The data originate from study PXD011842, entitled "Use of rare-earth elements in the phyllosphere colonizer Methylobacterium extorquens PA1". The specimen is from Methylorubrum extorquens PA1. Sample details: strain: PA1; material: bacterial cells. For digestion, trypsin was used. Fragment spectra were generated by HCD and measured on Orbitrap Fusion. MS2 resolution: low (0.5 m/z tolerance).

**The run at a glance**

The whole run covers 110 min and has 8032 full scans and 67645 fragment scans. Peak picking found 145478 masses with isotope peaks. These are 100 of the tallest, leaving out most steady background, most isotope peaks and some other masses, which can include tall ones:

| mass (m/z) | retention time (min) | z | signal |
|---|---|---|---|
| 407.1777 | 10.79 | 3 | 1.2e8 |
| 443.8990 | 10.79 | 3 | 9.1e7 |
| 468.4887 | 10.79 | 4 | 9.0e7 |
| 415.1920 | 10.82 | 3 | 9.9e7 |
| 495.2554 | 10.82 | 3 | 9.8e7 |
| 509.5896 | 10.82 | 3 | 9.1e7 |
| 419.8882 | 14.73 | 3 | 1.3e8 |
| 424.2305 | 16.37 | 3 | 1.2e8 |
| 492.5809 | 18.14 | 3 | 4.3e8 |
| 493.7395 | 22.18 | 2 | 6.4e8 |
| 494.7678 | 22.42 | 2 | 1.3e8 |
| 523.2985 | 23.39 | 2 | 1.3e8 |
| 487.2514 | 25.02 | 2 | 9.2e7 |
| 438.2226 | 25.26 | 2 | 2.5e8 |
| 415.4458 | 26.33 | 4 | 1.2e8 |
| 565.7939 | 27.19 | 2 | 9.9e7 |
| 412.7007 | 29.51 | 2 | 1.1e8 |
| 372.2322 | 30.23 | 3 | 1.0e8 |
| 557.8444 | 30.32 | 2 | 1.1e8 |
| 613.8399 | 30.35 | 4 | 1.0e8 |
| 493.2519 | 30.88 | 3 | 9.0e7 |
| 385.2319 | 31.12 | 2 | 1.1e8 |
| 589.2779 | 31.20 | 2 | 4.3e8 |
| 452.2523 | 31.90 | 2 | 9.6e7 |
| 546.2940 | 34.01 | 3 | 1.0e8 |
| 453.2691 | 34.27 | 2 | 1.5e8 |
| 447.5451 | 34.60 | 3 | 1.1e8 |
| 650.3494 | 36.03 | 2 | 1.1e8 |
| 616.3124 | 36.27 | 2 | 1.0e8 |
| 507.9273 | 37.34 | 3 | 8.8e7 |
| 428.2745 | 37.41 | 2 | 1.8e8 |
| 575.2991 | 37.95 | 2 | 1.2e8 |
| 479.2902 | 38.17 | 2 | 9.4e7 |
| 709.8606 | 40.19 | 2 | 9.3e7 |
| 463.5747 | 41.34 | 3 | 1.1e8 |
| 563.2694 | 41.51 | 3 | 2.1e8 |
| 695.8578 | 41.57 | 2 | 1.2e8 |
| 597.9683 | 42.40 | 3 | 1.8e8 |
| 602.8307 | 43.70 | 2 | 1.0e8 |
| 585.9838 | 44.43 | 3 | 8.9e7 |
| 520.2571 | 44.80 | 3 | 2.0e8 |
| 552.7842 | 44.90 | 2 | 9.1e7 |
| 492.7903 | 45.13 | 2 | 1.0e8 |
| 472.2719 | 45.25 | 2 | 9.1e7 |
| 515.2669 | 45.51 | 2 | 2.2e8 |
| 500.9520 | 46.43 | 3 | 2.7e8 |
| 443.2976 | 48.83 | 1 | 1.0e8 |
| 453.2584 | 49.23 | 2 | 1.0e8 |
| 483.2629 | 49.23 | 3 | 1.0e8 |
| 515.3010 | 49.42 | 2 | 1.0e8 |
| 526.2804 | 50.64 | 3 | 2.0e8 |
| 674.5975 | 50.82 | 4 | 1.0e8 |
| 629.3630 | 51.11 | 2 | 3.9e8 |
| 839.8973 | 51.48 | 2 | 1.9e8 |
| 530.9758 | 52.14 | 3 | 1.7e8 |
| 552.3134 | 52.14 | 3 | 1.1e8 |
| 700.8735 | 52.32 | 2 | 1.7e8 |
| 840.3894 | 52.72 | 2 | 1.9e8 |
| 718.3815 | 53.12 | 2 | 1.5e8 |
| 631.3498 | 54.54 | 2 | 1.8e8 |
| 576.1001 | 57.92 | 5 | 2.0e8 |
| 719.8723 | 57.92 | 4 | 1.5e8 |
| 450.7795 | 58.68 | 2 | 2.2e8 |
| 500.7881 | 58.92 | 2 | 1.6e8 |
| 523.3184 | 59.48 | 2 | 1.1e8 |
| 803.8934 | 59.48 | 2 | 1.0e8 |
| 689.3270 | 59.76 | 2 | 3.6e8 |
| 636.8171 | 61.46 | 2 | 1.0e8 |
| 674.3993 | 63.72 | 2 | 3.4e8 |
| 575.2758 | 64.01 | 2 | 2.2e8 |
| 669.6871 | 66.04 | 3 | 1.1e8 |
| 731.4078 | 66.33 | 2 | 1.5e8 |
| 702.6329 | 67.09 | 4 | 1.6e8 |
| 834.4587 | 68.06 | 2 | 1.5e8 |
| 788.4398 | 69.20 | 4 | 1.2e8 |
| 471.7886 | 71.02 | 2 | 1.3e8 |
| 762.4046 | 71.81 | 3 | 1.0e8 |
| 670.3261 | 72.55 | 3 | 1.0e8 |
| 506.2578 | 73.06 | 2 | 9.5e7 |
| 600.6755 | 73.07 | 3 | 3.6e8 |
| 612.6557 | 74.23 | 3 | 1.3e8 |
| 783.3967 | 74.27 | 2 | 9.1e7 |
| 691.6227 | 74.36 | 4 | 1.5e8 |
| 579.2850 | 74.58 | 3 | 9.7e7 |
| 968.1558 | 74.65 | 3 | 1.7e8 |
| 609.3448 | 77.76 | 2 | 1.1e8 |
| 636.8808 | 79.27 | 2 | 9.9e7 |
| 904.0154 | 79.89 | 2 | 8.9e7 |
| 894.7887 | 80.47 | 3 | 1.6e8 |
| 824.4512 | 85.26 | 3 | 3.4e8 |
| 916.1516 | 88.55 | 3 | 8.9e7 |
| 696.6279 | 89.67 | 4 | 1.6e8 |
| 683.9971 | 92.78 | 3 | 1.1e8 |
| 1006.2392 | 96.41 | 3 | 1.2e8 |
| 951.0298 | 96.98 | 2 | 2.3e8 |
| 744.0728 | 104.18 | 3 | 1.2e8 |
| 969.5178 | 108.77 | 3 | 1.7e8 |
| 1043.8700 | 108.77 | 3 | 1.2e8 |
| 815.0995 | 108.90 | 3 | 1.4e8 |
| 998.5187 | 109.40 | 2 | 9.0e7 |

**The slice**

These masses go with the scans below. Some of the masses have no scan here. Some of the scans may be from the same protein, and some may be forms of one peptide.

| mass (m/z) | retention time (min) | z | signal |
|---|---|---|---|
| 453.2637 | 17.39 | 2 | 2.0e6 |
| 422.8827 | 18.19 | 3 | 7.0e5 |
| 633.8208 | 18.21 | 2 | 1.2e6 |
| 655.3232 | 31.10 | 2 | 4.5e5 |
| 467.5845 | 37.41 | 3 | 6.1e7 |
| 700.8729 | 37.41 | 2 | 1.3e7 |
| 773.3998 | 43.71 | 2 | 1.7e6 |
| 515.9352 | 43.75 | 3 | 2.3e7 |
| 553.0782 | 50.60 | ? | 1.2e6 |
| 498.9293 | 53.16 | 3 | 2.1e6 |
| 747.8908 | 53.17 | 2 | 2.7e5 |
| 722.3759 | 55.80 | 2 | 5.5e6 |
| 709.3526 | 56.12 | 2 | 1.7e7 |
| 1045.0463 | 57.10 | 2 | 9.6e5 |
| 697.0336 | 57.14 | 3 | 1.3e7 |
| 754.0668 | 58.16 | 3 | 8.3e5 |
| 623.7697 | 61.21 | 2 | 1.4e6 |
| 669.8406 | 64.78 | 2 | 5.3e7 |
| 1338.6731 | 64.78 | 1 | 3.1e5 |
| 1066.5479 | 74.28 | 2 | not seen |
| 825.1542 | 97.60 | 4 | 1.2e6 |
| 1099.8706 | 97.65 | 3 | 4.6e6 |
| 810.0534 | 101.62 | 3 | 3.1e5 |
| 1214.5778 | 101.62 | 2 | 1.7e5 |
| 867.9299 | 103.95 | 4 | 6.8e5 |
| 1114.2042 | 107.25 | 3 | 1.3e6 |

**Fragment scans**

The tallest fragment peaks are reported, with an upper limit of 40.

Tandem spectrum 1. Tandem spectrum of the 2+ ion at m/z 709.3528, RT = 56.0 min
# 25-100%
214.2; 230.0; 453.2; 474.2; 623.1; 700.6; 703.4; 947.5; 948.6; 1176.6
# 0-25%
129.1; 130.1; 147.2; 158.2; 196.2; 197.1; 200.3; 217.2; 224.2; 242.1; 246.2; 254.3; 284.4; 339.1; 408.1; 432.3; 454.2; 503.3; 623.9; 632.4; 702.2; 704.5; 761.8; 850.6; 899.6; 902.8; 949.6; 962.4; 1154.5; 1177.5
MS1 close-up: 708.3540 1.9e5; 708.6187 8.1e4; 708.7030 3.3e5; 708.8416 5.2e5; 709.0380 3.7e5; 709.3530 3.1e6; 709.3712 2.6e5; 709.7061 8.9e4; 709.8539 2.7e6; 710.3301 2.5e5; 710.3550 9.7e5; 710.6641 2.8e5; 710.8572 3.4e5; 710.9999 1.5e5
Interpretation: QLGGDPFAEAGEVK
How sure: secure
Protein: 30S ribosomal protein S1 (rpsA, A0A1S1P200, Methylorubrum extorquens)
Assignments: y1-H2O+ 129.1, y1+ 147.2, a2+ 214.2, b2-H2O+ 224.2, b2+ 242.1, y2+ 246.2, b4-NH3+ 339.1, y4+ 432.3, b5-H2O+ 453.2, y9++ 474.2, y5+ 503.3, y6+ 632.4, p-H2O++ 700.6, y7+ 703.4, y7+ isotope 704.5, y8+ 850.6, y9+ 947.5, y9+ isotope 948.6, b12-H2O+ 1154.5, y12+ 1176.6, y12+ isotope 1177.5

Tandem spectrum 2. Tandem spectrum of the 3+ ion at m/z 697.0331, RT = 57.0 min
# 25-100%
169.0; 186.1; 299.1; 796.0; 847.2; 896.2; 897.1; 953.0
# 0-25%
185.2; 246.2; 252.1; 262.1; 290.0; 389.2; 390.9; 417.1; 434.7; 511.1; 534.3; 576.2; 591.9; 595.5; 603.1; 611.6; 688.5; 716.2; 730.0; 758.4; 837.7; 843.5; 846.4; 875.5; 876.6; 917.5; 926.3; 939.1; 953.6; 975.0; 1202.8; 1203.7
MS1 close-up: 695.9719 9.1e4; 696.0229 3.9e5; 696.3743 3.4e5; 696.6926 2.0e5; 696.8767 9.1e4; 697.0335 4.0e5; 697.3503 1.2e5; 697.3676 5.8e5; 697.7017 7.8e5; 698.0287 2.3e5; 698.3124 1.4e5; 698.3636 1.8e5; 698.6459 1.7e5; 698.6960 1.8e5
Interpretation: GQIVTC[Carbamidomethyl]EVVEVKDSGLEVK
How sure: secure
Protein: 30S ribosomal protein S1 (rpsA, A0A1S1P200, Methylorubrum extorquens)
Assignments: b2-NH3+ 169.0, b2+ 186.1, y2+ 246.2, b3+ 299.1, y12+++ 434.7, y13++ 716.2, y14++ 796.0, y15-H2O++ 837.7, y15++ 846.4, y8+ 875.5, y16++ 896.2, y17++ 953.0, y11+ 1202.8, y11+ isotope 1203.7

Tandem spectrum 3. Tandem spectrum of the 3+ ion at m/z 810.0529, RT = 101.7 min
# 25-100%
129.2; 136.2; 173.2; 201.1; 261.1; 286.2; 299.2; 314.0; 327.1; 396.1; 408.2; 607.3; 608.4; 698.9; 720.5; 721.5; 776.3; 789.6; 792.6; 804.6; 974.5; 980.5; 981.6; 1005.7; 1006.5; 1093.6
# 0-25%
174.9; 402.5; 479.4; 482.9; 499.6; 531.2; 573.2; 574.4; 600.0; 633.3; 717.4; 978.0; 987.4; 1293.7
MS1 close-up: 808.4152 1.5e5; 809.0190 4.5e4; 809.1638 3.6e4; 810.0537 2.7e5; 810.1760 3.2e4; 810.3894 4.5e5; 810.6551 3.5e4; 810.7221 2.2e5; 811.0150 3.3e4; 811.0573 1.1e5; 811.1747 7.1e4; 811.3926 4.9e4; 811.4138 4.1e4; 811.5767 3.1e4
Interpretation: EAMAQFGSADSGASLGDILGAAFNK
How sure: probable
Protein: 30S ribosomal protein S1 (rpsA, A0A1S1P200, Methylorubrum extorquens)
Assignments: a2+ 173.2, b2+ 201.1, y2+ 261.1, y3+ 408.2, y4+ 479.4, b5+ 531.2, y6+ 607.3, y6+ isotope 608.4, b7-H2O+ 717.4, y7+ 720.5, b17-H2O++ 789.6, y10+ 1005.7

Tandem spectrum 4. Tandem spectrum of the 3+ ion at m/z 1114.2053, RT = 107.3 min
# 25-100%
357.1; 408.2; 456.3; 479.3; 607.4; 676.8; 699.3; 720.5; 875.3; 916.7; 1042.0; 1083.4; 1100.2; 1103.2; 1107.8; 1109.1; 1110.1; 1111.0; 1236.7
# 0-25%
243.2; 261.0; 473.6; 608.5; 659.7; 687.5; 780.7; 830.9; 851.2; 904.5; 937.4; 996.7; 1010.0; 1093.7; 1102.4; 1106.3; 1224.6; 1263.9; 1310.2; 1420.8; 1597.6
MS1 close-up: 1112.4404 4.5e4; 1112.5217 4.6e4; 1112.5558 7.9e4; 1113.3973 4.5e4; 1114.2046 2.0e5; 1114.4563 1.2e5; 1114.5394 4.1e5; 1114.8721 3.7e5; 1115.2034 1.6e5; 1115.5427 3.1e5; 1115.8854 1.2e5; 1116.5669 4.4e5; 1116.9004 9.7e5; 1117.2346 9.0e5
Interpretation: [Carbamyl]-ALEVAEEKEAMAQFGSADSGASLGDILGAAFNK
How sure: outside chance
Protein: 30S ribosomal protein S1 (rpsA, A0A1S1P200, Methylorubrum extorquens), if the peptide is right
Assignments: y2-H2O+ 243.2, b3+ 357.1, y3+ 408.2, b4+ 456.3, y4+ 479.3, y6+ 607.4, y6+ isotope 608.5, y7+ 720.5, b22-H2O++ 1103.2, y15+ 1420.8, b32++ 1597.6

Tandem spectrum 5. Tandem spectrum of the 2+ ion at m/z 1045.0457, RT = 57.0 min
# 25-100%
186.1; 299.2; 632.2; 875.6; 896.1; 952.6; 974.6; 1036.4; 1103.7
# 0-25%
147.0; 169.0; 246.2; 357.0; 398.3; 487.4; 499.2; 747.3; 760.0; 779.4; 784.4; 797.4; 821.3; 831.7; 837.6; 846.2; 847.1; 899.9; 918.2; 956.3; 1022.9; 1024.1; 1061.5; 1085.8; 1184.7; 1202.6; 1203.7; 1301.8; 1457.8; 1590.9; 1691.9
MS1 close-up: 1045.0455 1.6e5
The same neutral mass as scan 2, in a different charge state and at about the same time. Recurring here: that scan's b2+, b3+, y2+, y8+, y11+, y16++ and y17++.
Interpretation: GQIVTC[Carbamidomethyl]EVVEVKDSGLEVK
How sure: secure
Protein: 30S ribosomal protein S1 (rpsA, A0A1S1P200, Methylorubrum extorquens)
Assignments: y1+ 147.0, b2-NH3+ 169.0, b2+ 186.1, y2+ 246.2, b3+ 299.2, b4+ 398.3, b5+ 499.2, y6+ 632.2, y7+ 747.3, y15-H2O++ 837.6, y8+ 875.6, y16++ 896.1, y17++ 952.6, y9+ 974.6, p-H2O++ 1036.4, y10+ 1103.7, y11-H2O+ 1184.7, y11+ 1202.6, y11+ isotope 1203.7, y12+ 1301.8, b13+ 1457.8, y14+ 1590.9, y15+ 1691.9

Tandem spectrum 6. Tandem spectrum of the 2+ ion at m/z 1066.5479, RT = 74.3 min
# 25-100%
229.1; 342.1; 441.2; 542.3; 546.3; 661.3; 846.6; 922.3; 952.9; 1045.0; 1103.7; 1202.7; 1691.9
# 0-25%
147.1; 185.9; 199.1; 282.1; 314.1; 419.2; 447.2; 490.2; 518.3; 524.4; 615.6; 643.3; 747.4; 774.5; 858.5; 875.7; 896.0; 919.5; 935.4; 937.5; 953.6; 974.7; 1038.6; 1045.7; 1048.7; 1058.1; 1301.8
Compared with scan 2, this peptide measures about 43.00 Da heavier. Shared peaks include that scan's y8+, y11+, y15++, y16++ and y17++. Moved by the same mass: that scan's b2+ to 229.1, b3+ to 342.1.
Interpretation: [Carbamyl]-GQIVTC[Carbamidomethyl]EVVEVKDSGLEVK
How sure: probable
Protein: 30S ribosomal protein S1 (rpsA, A0A1S1P200, Methylorubrum extorquens)
Assignments: y1+ 147.1, b2+ 229.1, a3+ 314.1, b3+ 342.1, b4+ 441.2, b5-H2O+ 524.4, b5+ 542.3, y7+ 747.4, y15++ 846.6, y8-NH3+ 858.5, y8+ 875.7, y16++ 896.0, y17++ 952.9, y9+ 974.7, y10+ 1103.7, y11+ 1202.7, y12+ 1301.8, y15+ 1691.9

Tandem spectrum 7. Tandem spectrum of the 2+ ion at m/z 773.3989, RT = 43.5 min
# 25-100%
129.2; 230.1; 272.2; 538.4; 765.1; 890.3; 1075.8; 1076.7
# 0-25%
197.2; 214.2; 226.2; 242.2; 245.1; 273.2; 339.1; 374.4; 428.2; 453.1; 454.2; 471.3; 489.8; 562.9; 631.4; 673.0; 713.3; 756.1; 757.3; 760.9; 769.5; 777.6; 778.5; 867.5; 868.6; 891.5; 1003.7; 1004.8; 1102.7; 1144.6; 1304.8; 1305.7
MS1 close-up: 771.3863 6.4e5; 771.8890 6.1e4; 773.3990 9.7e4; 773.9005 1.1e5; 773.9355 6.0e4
Compared with scan 1, the neutral mass is about 128.09 Da heavier. Shared peaks include that scan's b2+. Shifted by that mass, divided by the ion's charge: that scan's y2+ to 374.4 (y3+ here), y5+ to 631.4 (y6+ here), y9+ to 1075.8 (y10+ here), y9++ to 538.4 (y10++ here), y12+ to 1304.8 (y13+ here).
Interpretation: QLGGDPFAEAGEVKK
How sure: probable
Protein: 30S ribosomal protein S1 (rpsA, A0A1S1P200, Methylorubrum extorquens)
Assignments: y1-H2O+ 129.2, a2+ 214.2, b2+ 242.2, b4-NH3+ 339.1, y3+ 374.4, b5-H2O+ 453.1, b5+ 471.3, y9++ 489.8, y10++ 538.4, y6+ 631.4, y10+ 1075.8, y10+ isotope 1076.7, y13+ 1304.8

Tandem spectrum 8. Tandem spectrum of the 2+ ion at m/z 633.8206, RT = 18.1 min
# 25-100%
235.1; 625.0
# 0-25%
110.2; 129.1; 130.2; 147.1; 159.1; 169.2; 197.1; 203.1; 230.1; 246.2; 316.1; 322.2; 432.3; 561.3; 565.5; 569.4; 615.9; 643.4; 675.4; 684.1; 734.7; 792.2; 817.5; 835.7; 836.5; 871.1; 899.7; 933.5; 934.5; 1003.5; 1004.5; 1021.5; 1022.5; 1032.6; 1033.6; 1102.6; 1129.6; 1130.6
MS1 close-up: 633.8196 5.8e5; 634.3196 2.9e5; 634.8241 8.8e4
Interpretation: HPVGSEVEGEVK
How sure: secure
Protein: 30S ribosomal protein S1 (rpsA, A0A1S1P200, Methylorubrum extorquens)
Assignments: y1-H2O+ 129.1, y1+ 147.1, b2+ 235.1, y2+ 246.2, b3-H2O+ 316.1, y4+ 432.3, y5+ 561.3, y11++ 565.5, p-H2O++ 625.0, y6-NH3+ 643.4, b8-H2O+ 817.5, y9+ 933.5, y9+ isotope 934.5, b10-H2O+ 1003.5, b10-H2O+ isotope 1004.5, b10+ 1021.5, b10+ isotope 1022.5, y10+ 1032.6, y10+ isotope 1033.6, b11-H2O+ 1102.6, y11+ 1129.6, y11+ isotope 1130.6

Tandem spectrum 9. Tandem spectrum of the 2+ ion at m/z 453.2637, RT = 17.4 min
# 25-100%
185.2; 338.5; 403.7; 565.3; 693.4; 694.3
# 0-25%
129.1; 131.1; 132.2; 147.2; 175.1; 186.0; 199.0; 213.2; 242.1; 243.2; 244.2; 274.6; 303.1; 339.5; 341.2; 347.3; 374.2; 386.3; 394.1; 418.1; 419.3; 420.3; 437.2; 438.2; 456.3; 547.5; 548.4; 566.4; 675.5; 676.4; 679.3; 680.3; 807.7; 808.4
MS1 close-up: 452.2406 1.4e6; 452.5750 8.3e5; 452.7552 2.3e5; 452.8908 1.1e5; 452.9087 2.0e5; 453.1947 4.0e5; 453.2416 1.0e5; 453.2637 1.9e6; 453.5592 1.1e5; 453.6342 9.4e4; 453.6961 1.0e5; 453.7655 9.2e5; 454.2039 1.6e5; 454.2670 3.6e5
Interpretation: VIQFDRK
How sure: secure
Protein: 30S ribosomal protein S1 (rpsA, A0A1S1P200, Methylorubrum extorquens)
Assignments: y1-H2O+ 129.1, y1+ 147.2, a2+ 185.2, b2+ 213.2, y2+ 303.1, b3+ 341.2, y5++ 347.3, y6++ 403.7, y3+ 418.1, y4+ 565.3, y4+ isotope 566.4, y5-H2O+ 675.5, y5-NH3+ 676.4, y5+ 693.4, y5+ isotope 694.3

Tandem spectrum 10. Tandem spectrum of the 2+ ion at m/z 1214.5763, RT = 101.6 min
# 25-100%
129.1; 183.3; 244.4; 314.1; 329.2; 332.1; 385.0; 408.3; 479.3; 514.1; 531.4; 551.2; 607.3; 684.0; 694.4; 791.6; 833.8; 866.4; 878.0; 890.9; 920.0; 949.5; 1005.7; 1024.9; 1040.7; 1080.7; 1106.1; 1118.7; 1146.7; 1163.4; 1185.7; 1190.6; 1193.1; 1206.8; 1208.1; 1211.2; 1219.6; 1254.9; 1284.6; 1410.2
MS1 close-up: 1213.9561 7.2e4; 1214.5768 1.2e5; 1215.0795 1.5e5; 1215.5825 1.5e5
The same neutral mass as scan 3, at another charge and at about the same time. The peaks in common include scan 3's b5+, y3+, y4+, y6+ and y10+.
Interpretation: EAMAQFGSADSGASLGDILGAAFNK
How sure: probable
Protein: 30S ribosomal protein S1 (rpsA, A0A1S1P200, Methylorubrum extorquens)
Assignments: y1-H2O+ 129.1, b3-H2O+ 314.1, b3+ 332.1, y3+ 408.3, y4+ 479.3, b5-NH3+ 514.1, b5+ 531.4, y6+ 607.3, y20++ 949.5, y10+ 1005.7, y11+ 1118.7

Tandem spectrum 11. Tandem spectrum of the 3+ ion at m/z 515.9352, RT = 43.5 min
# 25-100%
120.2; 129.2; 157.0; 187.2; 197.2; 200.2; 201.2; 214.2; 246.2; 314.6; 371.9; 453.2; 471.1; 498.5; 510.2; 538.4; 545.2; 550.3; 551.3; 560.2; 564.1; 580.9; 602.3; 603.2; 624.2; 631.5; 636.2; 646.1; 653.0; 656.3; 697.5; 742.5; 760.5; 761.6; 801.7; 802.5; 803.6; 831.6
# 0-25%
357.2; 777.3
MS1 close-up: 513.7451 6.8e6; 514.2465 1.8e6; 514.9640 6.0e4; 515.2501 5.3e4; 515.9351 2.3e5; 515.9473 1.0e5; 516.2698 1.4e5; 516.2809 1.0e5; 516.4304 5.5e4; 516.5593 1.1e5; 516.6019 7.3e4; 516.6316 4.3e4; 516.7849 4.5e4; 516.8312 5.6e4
The same neutral mass as scan 7, at another charge and at about the same time. Recurring here: that scan's b5+, y6+ and y10++.
Interpretation: QLGGDPFAEAGEVKK
How sure: secure
Protein: 30S ribosomal protein S1 (rpsA, A0A1S1P200, Methylorubrum extorquens)
Assignments: F immonium 120.2, y1-H2O+ 129.2, a2+ 214.2, y3-NH3+ 357.2, b5+ 471.1, p-H2O+++ 510.2, y10++ 538.4, b6-H2O+ 550.3, y5+ 560.2, y12++ 624.2, y6+ 631.5, y13++ 653.0, y7-H2O+ 742.5, y7+ 760.5, y7+ isotope 761.6, y8+ 831.6

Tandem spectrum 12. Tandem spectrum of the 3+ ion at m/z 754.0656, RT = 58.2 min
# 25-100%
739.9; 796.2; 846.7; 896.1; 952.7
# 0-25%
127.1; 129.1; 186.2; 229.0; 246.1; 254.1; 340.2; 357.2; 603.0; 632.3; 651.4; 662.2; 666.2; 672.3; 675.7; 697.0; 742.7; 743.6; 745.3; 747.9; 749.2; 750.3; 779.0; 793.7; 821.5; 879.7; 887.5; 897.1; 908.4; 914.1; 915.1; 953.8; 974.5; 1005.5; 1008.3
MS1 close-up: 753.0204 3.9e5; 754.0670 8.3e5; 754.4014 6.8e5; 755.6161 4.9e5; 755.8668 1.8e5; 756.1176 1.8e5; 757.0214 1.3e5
Interpretation: K[Carbamyl]GQIVTC[Carbamidomethyl]EVVEVKDSGLEVK
How sure: outside chance
Protein: 30S ribosomal protein S1 (rpsA, A0A1S1P200, Methylorubrum extorquens), if the peptide is right
Assignments: y1-H2O+ 129.1, b2+ 229.0, y2+ 246.1, b3-NH3+ 340.2, b3+ 357.2, y6+ 632.3, y12++ 651.4, y14++ 796.2, y15++ 846.7, y16++ 896.1, y17++ 952.7, y9+ 974.5, b18++ or y18-NH3++ 1008.3

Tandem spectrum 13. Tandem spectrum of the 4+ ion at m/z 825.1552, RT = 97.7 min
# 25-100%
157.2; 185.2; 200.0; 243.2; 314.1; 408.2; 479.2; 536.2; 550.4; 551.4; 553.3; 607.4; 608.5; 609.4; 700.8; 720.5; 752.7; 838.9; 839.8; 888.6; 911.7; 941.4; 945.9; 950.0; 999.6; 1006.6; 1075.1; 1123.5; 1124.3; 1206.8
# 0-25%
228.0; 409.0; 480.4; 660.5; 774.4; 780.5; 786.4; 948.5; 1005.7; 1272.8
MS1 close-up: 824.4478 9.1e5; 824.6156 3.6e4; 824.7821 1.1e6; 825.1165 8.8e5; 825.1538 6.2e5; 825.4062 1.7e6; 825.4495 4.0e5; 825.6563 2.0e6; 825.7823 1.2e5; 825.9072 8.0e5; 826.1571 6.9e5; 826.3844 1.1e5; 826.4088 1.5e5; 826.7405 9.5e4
Relative to scan 10, the neutral mass is about 869.45 Da heavier. The peaks in common include scan 10's y3+, y4+, y6+ and y10+.
Interpretation: ALEVAEEKEAMAQFGSADSGASLGDILGAAFNK
How sure: probable
Protein: 30S ribosomal protein S1 (rpsA, A0A1S1P200, Methylorubrum extorquens)
Assignments: a2+ 157.2, b2+ 185.2, y2-H2O+ 243.2, b3+ 314.1, y3+ 408.2, y4+ 479.2, b10++ 536.2, y5+ 550.4, y6+ 607.4, y6+ isotope 608.5, b13++ 700.8, y7+ 720.5, b14++ 774.4, y9+ 948.5, b9+ 999.6, y10+ 1005.7, b12+ 1272.8

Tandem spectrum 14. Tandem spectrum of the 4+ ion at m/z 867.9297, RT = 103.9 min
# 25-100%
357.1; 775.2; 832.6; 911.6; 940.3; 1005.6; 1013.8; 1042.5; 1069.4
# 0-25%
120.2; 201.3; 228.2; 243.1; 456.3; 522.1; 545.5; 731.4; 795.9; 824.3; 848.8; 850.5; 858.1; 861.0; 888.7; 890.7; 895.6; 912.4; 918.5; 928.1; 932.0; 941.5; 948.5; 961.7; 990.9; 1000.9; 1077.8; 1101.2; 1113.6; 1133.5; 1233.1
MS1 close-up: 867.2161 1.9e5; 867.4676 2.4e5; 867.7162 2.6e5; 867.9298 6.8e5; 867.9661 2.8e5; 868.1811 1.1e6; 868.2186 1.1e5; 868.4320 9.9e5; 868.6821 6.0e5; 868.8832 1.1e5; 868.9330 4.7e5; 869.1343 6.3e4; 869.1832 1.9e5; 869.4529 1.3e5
Interpretation: [Carbamyl]-ALEVAEEKEAMAQFGSADSGASLGDILGAAFNKK
How sure: outside chance
Protein: 30S ribosomal protein S1 (rpsA, A0A1S1P200, Methylorubrum extorquens), if the peptide is right
Assignments: F immonium 120.2, b2+ 228.2, b3+ 357.1, b4+ 456.3, b9++ 522.1, y15++ 731.4, y16++ 775.2, b14++ 795.9, y17++ 832.6, y19++ 911.6, y20++ 940.3, y9+ 961.7, y30+++ 1005.6, y21++ 1013.8, b9+ 1042.5, y22++ 1077.8, b10+ 1113.6, y11+ 1133.5

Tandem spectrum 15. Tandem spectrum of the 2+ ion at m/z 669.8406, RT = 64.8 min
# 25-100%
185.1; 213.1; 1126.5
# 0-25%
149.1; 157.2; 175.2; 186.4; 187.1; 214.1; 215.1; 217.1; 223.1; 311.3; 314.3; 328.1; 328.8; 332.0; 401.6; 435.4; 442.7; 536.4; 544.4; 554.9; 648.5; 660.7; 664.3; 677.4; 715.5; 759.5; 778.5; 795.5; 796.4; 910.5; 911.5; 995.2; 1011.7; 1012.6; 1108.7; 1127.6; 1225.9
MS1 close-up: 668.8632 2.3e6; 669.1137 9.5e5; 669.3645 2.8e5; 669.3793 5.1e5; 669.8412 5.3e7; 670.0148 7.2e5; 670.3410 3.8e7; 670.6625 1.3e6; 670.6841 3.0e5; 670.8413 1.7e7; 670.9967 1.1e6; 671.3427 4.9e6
Interpretation: LVDTDMQTFIR
How sure: secure
Protein: 30S ribosomal protein S1 (rpsA, A0A1S1P200, Methylorubrum extorquens)
Assignments: y1-H2O+ 157.2, y1+ 175.2, a2+ 185.1, b2+ 213.1, b3-NH3+ 311.3, b3+ 328.1, y3+ 435.4, y4+ 536.4, b5+ 544.4, y5+ 664.3, y6-NH3+ 778.5, y6+ 795.5, y6+ isotope 796.4, y7+ 910.5, y7+ isotope 911.5, y8+ 1011.7, y8+ isotope 1012.6, y9-H2O+ 1108.7, y9+ 1126.5, y9+ isotope 1127.6

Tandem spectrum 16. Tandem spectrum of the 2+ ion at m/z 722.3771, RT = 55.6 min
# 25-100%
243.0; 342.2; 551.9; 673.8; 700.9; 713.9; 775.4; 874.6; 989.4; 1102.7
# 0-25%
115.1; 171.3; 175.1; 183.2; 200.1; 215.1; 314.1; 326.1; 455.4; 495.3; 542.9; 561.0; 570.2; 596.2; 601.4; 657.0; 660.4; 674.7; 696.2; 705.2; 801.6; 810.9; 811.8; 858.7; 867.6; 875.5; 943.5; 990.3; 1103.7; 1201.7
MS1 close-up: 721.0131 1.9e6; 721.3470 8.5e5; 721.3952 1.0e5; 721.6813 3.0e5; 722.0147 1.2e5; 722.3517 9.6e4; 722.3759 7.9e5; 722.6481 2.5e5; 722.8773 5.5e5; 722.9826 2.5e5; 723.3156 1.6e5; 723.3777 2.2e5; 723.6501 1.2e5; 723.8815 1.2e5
Interpretation: [Carbamyl]-AQVLDVDVEKER
How sure: probable
Protein: 30S ribosomal protein S1 (rpsA, A0A1S1P200, Methylorubrum extorquens)
Assignments: b1+ 115.1, y1+ 175.1, a2+ 215.1, b2+ 243.0, a3+ 314.1, b3+ 342.2, b4+ 455.4, y8++ 495.3, y9-H2O++ 542.9, y9++ 551.9, b5+ 570.2, y10++ 601.4, y5+ 660.4, y6+ 775.4, y7+ 874.6, y7+ isotope 875.5, y8+ 989.4, y8+ isotope 990.3, y9+ 1102.7, y9+ isotope 1103.7, y10+ 1201.7

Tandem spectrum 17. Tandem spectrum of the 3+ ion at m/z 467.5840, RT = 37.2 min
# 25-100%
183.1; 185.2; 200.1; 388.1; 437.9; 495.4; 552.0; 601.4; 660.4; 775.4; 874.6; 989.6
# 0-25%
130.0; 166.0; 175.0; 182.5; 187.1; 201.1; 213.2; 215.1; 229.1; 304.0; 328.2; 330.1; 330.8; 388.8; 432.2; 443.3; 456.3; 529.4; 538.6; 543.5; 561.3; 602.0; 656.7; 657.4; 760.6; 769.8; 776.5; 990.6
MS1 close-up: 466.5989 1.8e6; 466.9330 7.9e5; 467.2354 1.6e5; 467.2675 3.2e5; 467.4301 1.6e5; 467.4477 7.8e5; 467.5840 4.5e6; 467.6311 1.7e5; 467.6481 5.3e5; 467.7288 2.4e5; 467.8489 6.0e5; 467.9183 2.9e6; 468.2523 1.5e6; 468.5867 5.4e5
Against scan 16, this peptide measures about 43.01 Da lighter. Shared peaks include scan 16's y1+, y5+, y6+, y7+, y8+, y8++, y9++ and y10++. Moved by the same mass: scan 16's b2+ to 200.1.
Interpretation: AQVLDVDVEKER
How sure: secure
Protein: 30S ribosomal protein S1 (rpsA, A0A1S1P200, Methylorubrum extorquens)
Assignments: y1+ 175.0, b2-NH3+ 183.1, b2+ 200.1, y2+ 304.0, y5++ or y8+++ 330.8, y6++ 388.1, y3+ 432.2, y7++ 437.9, y8++ 495.4, y9++ 552.0, y4+ 561.3, y10++ 601.4, y5+ 660.4, y6+ 775.4, y6+ isotope 776.5, y7+ 874.6, y8+ 989.6, y8+ isotope 990.6

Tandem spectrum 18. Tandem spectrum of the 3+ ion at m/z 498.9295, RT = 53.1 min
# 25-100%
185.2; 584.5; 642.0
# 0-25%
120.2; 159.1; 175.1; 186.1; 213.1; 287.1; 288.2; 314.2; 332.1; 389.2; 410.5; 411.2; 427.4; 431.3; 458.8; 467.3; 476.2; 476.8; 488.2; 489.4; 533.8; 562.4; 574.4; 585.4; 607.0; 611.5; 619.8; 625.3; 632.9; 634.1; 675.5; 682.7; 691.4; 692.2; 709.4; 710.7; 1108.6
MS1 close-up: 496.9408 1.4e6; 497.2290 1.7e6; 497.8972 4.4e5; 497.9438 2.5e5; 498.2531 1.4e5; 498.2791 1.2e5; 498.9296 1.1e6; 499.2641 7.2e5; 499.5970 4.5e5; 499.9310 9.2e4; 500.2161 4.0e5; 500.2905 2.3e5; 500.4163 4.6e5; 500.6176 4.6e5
Interpretation: LVDTDMQTFIRR
How sure: secure
Protein: 30S ribosomal protein S1 (rpsA, A0A1S1P200, Methylorubrum extorquens)
Assignments: F immonium 120.2, y1+ 175.1, a2+ 185.2, b2+ 213.1, y2-NH3+ 314.2, y7-H2O++ 467.3, y7++ 476.2, y8++ 533.8, y9++ 584.5, y10-H2O++ 632.9, y10++ 642.0, y11++ 691.4

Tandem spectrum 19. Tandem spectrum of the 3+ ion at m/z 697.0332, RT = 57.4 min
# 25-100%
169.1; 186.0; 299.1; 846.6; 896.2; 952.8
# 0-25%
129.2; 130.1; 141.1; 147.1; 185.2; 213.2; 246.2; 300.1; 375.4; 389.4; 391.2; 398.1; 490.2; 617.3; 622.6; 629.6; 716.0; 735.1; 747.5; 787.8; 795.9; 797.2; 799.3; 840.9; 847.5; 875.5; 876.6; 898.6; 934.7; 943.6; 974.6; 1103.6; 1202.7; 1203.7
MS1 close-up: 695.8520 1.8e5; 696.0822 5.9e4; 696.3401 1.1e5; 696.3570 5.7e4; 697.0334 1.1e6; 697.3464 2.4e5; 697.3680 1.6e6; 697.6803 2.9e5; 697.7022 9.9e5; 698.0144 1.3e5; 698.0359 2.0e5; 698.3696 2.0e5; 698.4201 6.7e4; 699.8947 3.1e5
Same precursor as scan 2 and at about the same time. The peaks in common include scan 2's y2+, y8+, y11+, y13++, y14++, y15++, y16++ and y17++.
Interpretation: GQIVTC[Carbamidomethyl]EVVEVKDSGLEVK
How sure: secure
Protein: 30S ribosomal protein S1 (rpsA, A0A1S1P200, Methylorubrum extorquens)
Assignments: y1-H2O+ 129.2, y1+ 147.1, b2-NH3+ 169.1, b2+ 186.0, y2+ 246.2, b3+ 299.1, y3+ 375.4, y13++ 716.0, y7+ 747.5, y14++ 795.9, y15++ 846.6, y8+ 875.5, y8+ isotope 876.6, y16++ 896.2, y17-H2O++ 943.6, y17++ 952.8, y9+ 974.6, y10+ 1103.6, y11+ 1202.7, y11+ isotope 1203.7

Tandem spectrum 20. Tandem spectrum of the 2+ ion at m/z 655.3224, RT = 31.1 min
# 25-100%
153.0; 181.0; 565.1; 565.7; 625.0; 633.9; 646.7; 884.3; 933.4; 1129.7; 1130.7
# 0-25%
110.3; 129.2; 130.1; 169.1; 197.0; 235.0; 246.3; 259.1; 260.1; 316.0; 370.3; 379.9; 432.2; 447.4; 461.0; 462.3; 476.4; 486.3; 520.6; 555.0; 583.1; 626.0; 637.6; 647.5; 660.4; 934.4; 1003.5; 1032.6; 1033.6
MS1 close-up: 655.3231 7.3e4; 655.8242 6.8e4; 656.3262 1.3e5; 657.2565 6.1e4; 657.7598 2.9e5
Relative to scan 8, the neutral mass is about 43.00 Da heavier. The peaks in common include that scan's y2+, y4+, y9+, y10+, y11+ and y11++.
Interpretation: [Carbamyl]-HPVGSEVEGEVK
How sure: probable
Protein: 30S ribosomal protein S1 (rpsA, A0A1S1P200, Methylorubrum extorquens)
Assignments: a1+ 153.0, b1+ 181.0, y2+ 246.3, b2-H2O+ 260.1, y4+ 432.2, y11++ 565.1, p-H2O++ 646.7, y6+ 660.4, y9+ 933.4, y9+ isotope 934.4, y10+ 1032.6, y10+ isotope 1033.6, y11+ 1129.7, y11+ isotope 1130.7

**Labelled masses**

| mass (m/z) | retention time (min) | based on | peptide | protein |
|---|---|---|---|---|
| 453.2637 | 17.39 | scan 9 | VIQFDRK | rpsA |
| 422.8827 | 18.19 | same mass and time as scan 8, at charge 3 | HPVGSEVEGEVK | rpsA |
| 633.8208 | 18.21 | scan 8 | HPVGSEVEGEVK | rpsA |
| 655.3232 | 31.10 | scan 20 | [Carbamyl]-HPVGSEVEGEVK | rpsA |
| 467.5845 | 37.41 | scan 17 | AQVLDVDVEKER | rpsA |
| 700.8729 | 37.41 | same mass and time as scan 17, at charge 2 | AQVLDVDVEKER | rpsA |
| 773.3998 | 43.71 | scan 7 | QLGGDPFAEAGEVKK | rpsA |
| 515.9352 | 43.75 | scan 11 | QLGGDPFAEAGEVKK | rpsA |
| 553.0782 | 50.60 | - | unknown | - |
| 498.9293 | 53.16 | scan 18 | LVDTDMQTFIRR | rpsA |
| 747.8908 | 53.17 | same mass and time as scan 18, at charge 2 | LVDTDMQTFIRR | rpsA |
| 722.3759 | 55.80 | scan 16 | [Carbamyl]-AQVLDVDVEKER | rpsA |
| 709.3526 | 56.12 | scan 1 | QLGGDPFAEAGEVK | rpsA |
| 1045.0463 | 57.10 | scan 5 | GQIVTC[Carbamidomethyl]EVVEVKDSGLEVK | rpsA |
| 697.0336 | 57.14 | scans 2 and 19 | GQIVTC[Carbamidomethyl]EVVEVKDSGLEVK | rpsA |
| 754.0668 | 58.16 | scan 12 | K[Carbamyl]GQIVTC[Carbamidomethyl]EVVEVKDSGLEVK (only a guess) | rpsA, if the peptide is right |
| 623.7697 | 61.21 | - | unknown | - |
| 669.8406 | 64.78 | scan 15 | LVDTDMQTFIR | rpsA |
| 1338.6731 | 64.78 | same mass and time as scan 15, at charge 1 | LVDTDMQTFIR | rpsA |
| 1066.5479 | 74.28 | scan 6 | [Carbamyl]-GQIVTC[Carbamidomethyl]EVVEVKDSGLEVK | rpsA |
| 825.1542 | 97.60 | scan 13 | ALEVAEEKEAMAQFGSADSGASLGDILGAAFNK | rpsA |
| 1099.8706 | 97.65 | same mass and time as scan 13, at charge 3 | ALEVAEEKEAMAQFGSADSGASLGDILGAAFNK | rpsA |
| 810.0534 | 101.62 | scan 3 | EAMAQFGSADSGASLGDILGAAFNK | rpsA |
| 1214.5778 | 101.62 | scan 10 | EAMAQFGSADSGASLGDILGAAFNK | rpsA |
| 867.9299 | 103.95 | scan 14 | [Carbamyl]-ALEVAEEKEAMAQFGSADSGASLGDILGAAFNKK (only a guess) | rpsA, if the peptide is right |
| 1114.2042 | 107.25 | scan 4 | [Carbamyl]-ALEVAEEKEAMAQFGSADSGASLGDILGAAFNK (only a guess) | rpsA, if the peptide is right |

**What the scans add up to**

- Scans 1, 2, 3, 5, 6, 7, 8, 9, 10, 11, 13, 15, 16, 17, 18, 19 and 20: 10 peptides of 30S ribosomal protein S1 (rpsA, A0A1S1P200, Methylorubrum extorquens). These scans cover residues 371-382, 427-438, 445-490, 515-521 and 531-563 of its 570 residues. Scans 4, 12 and 14 may belong here too.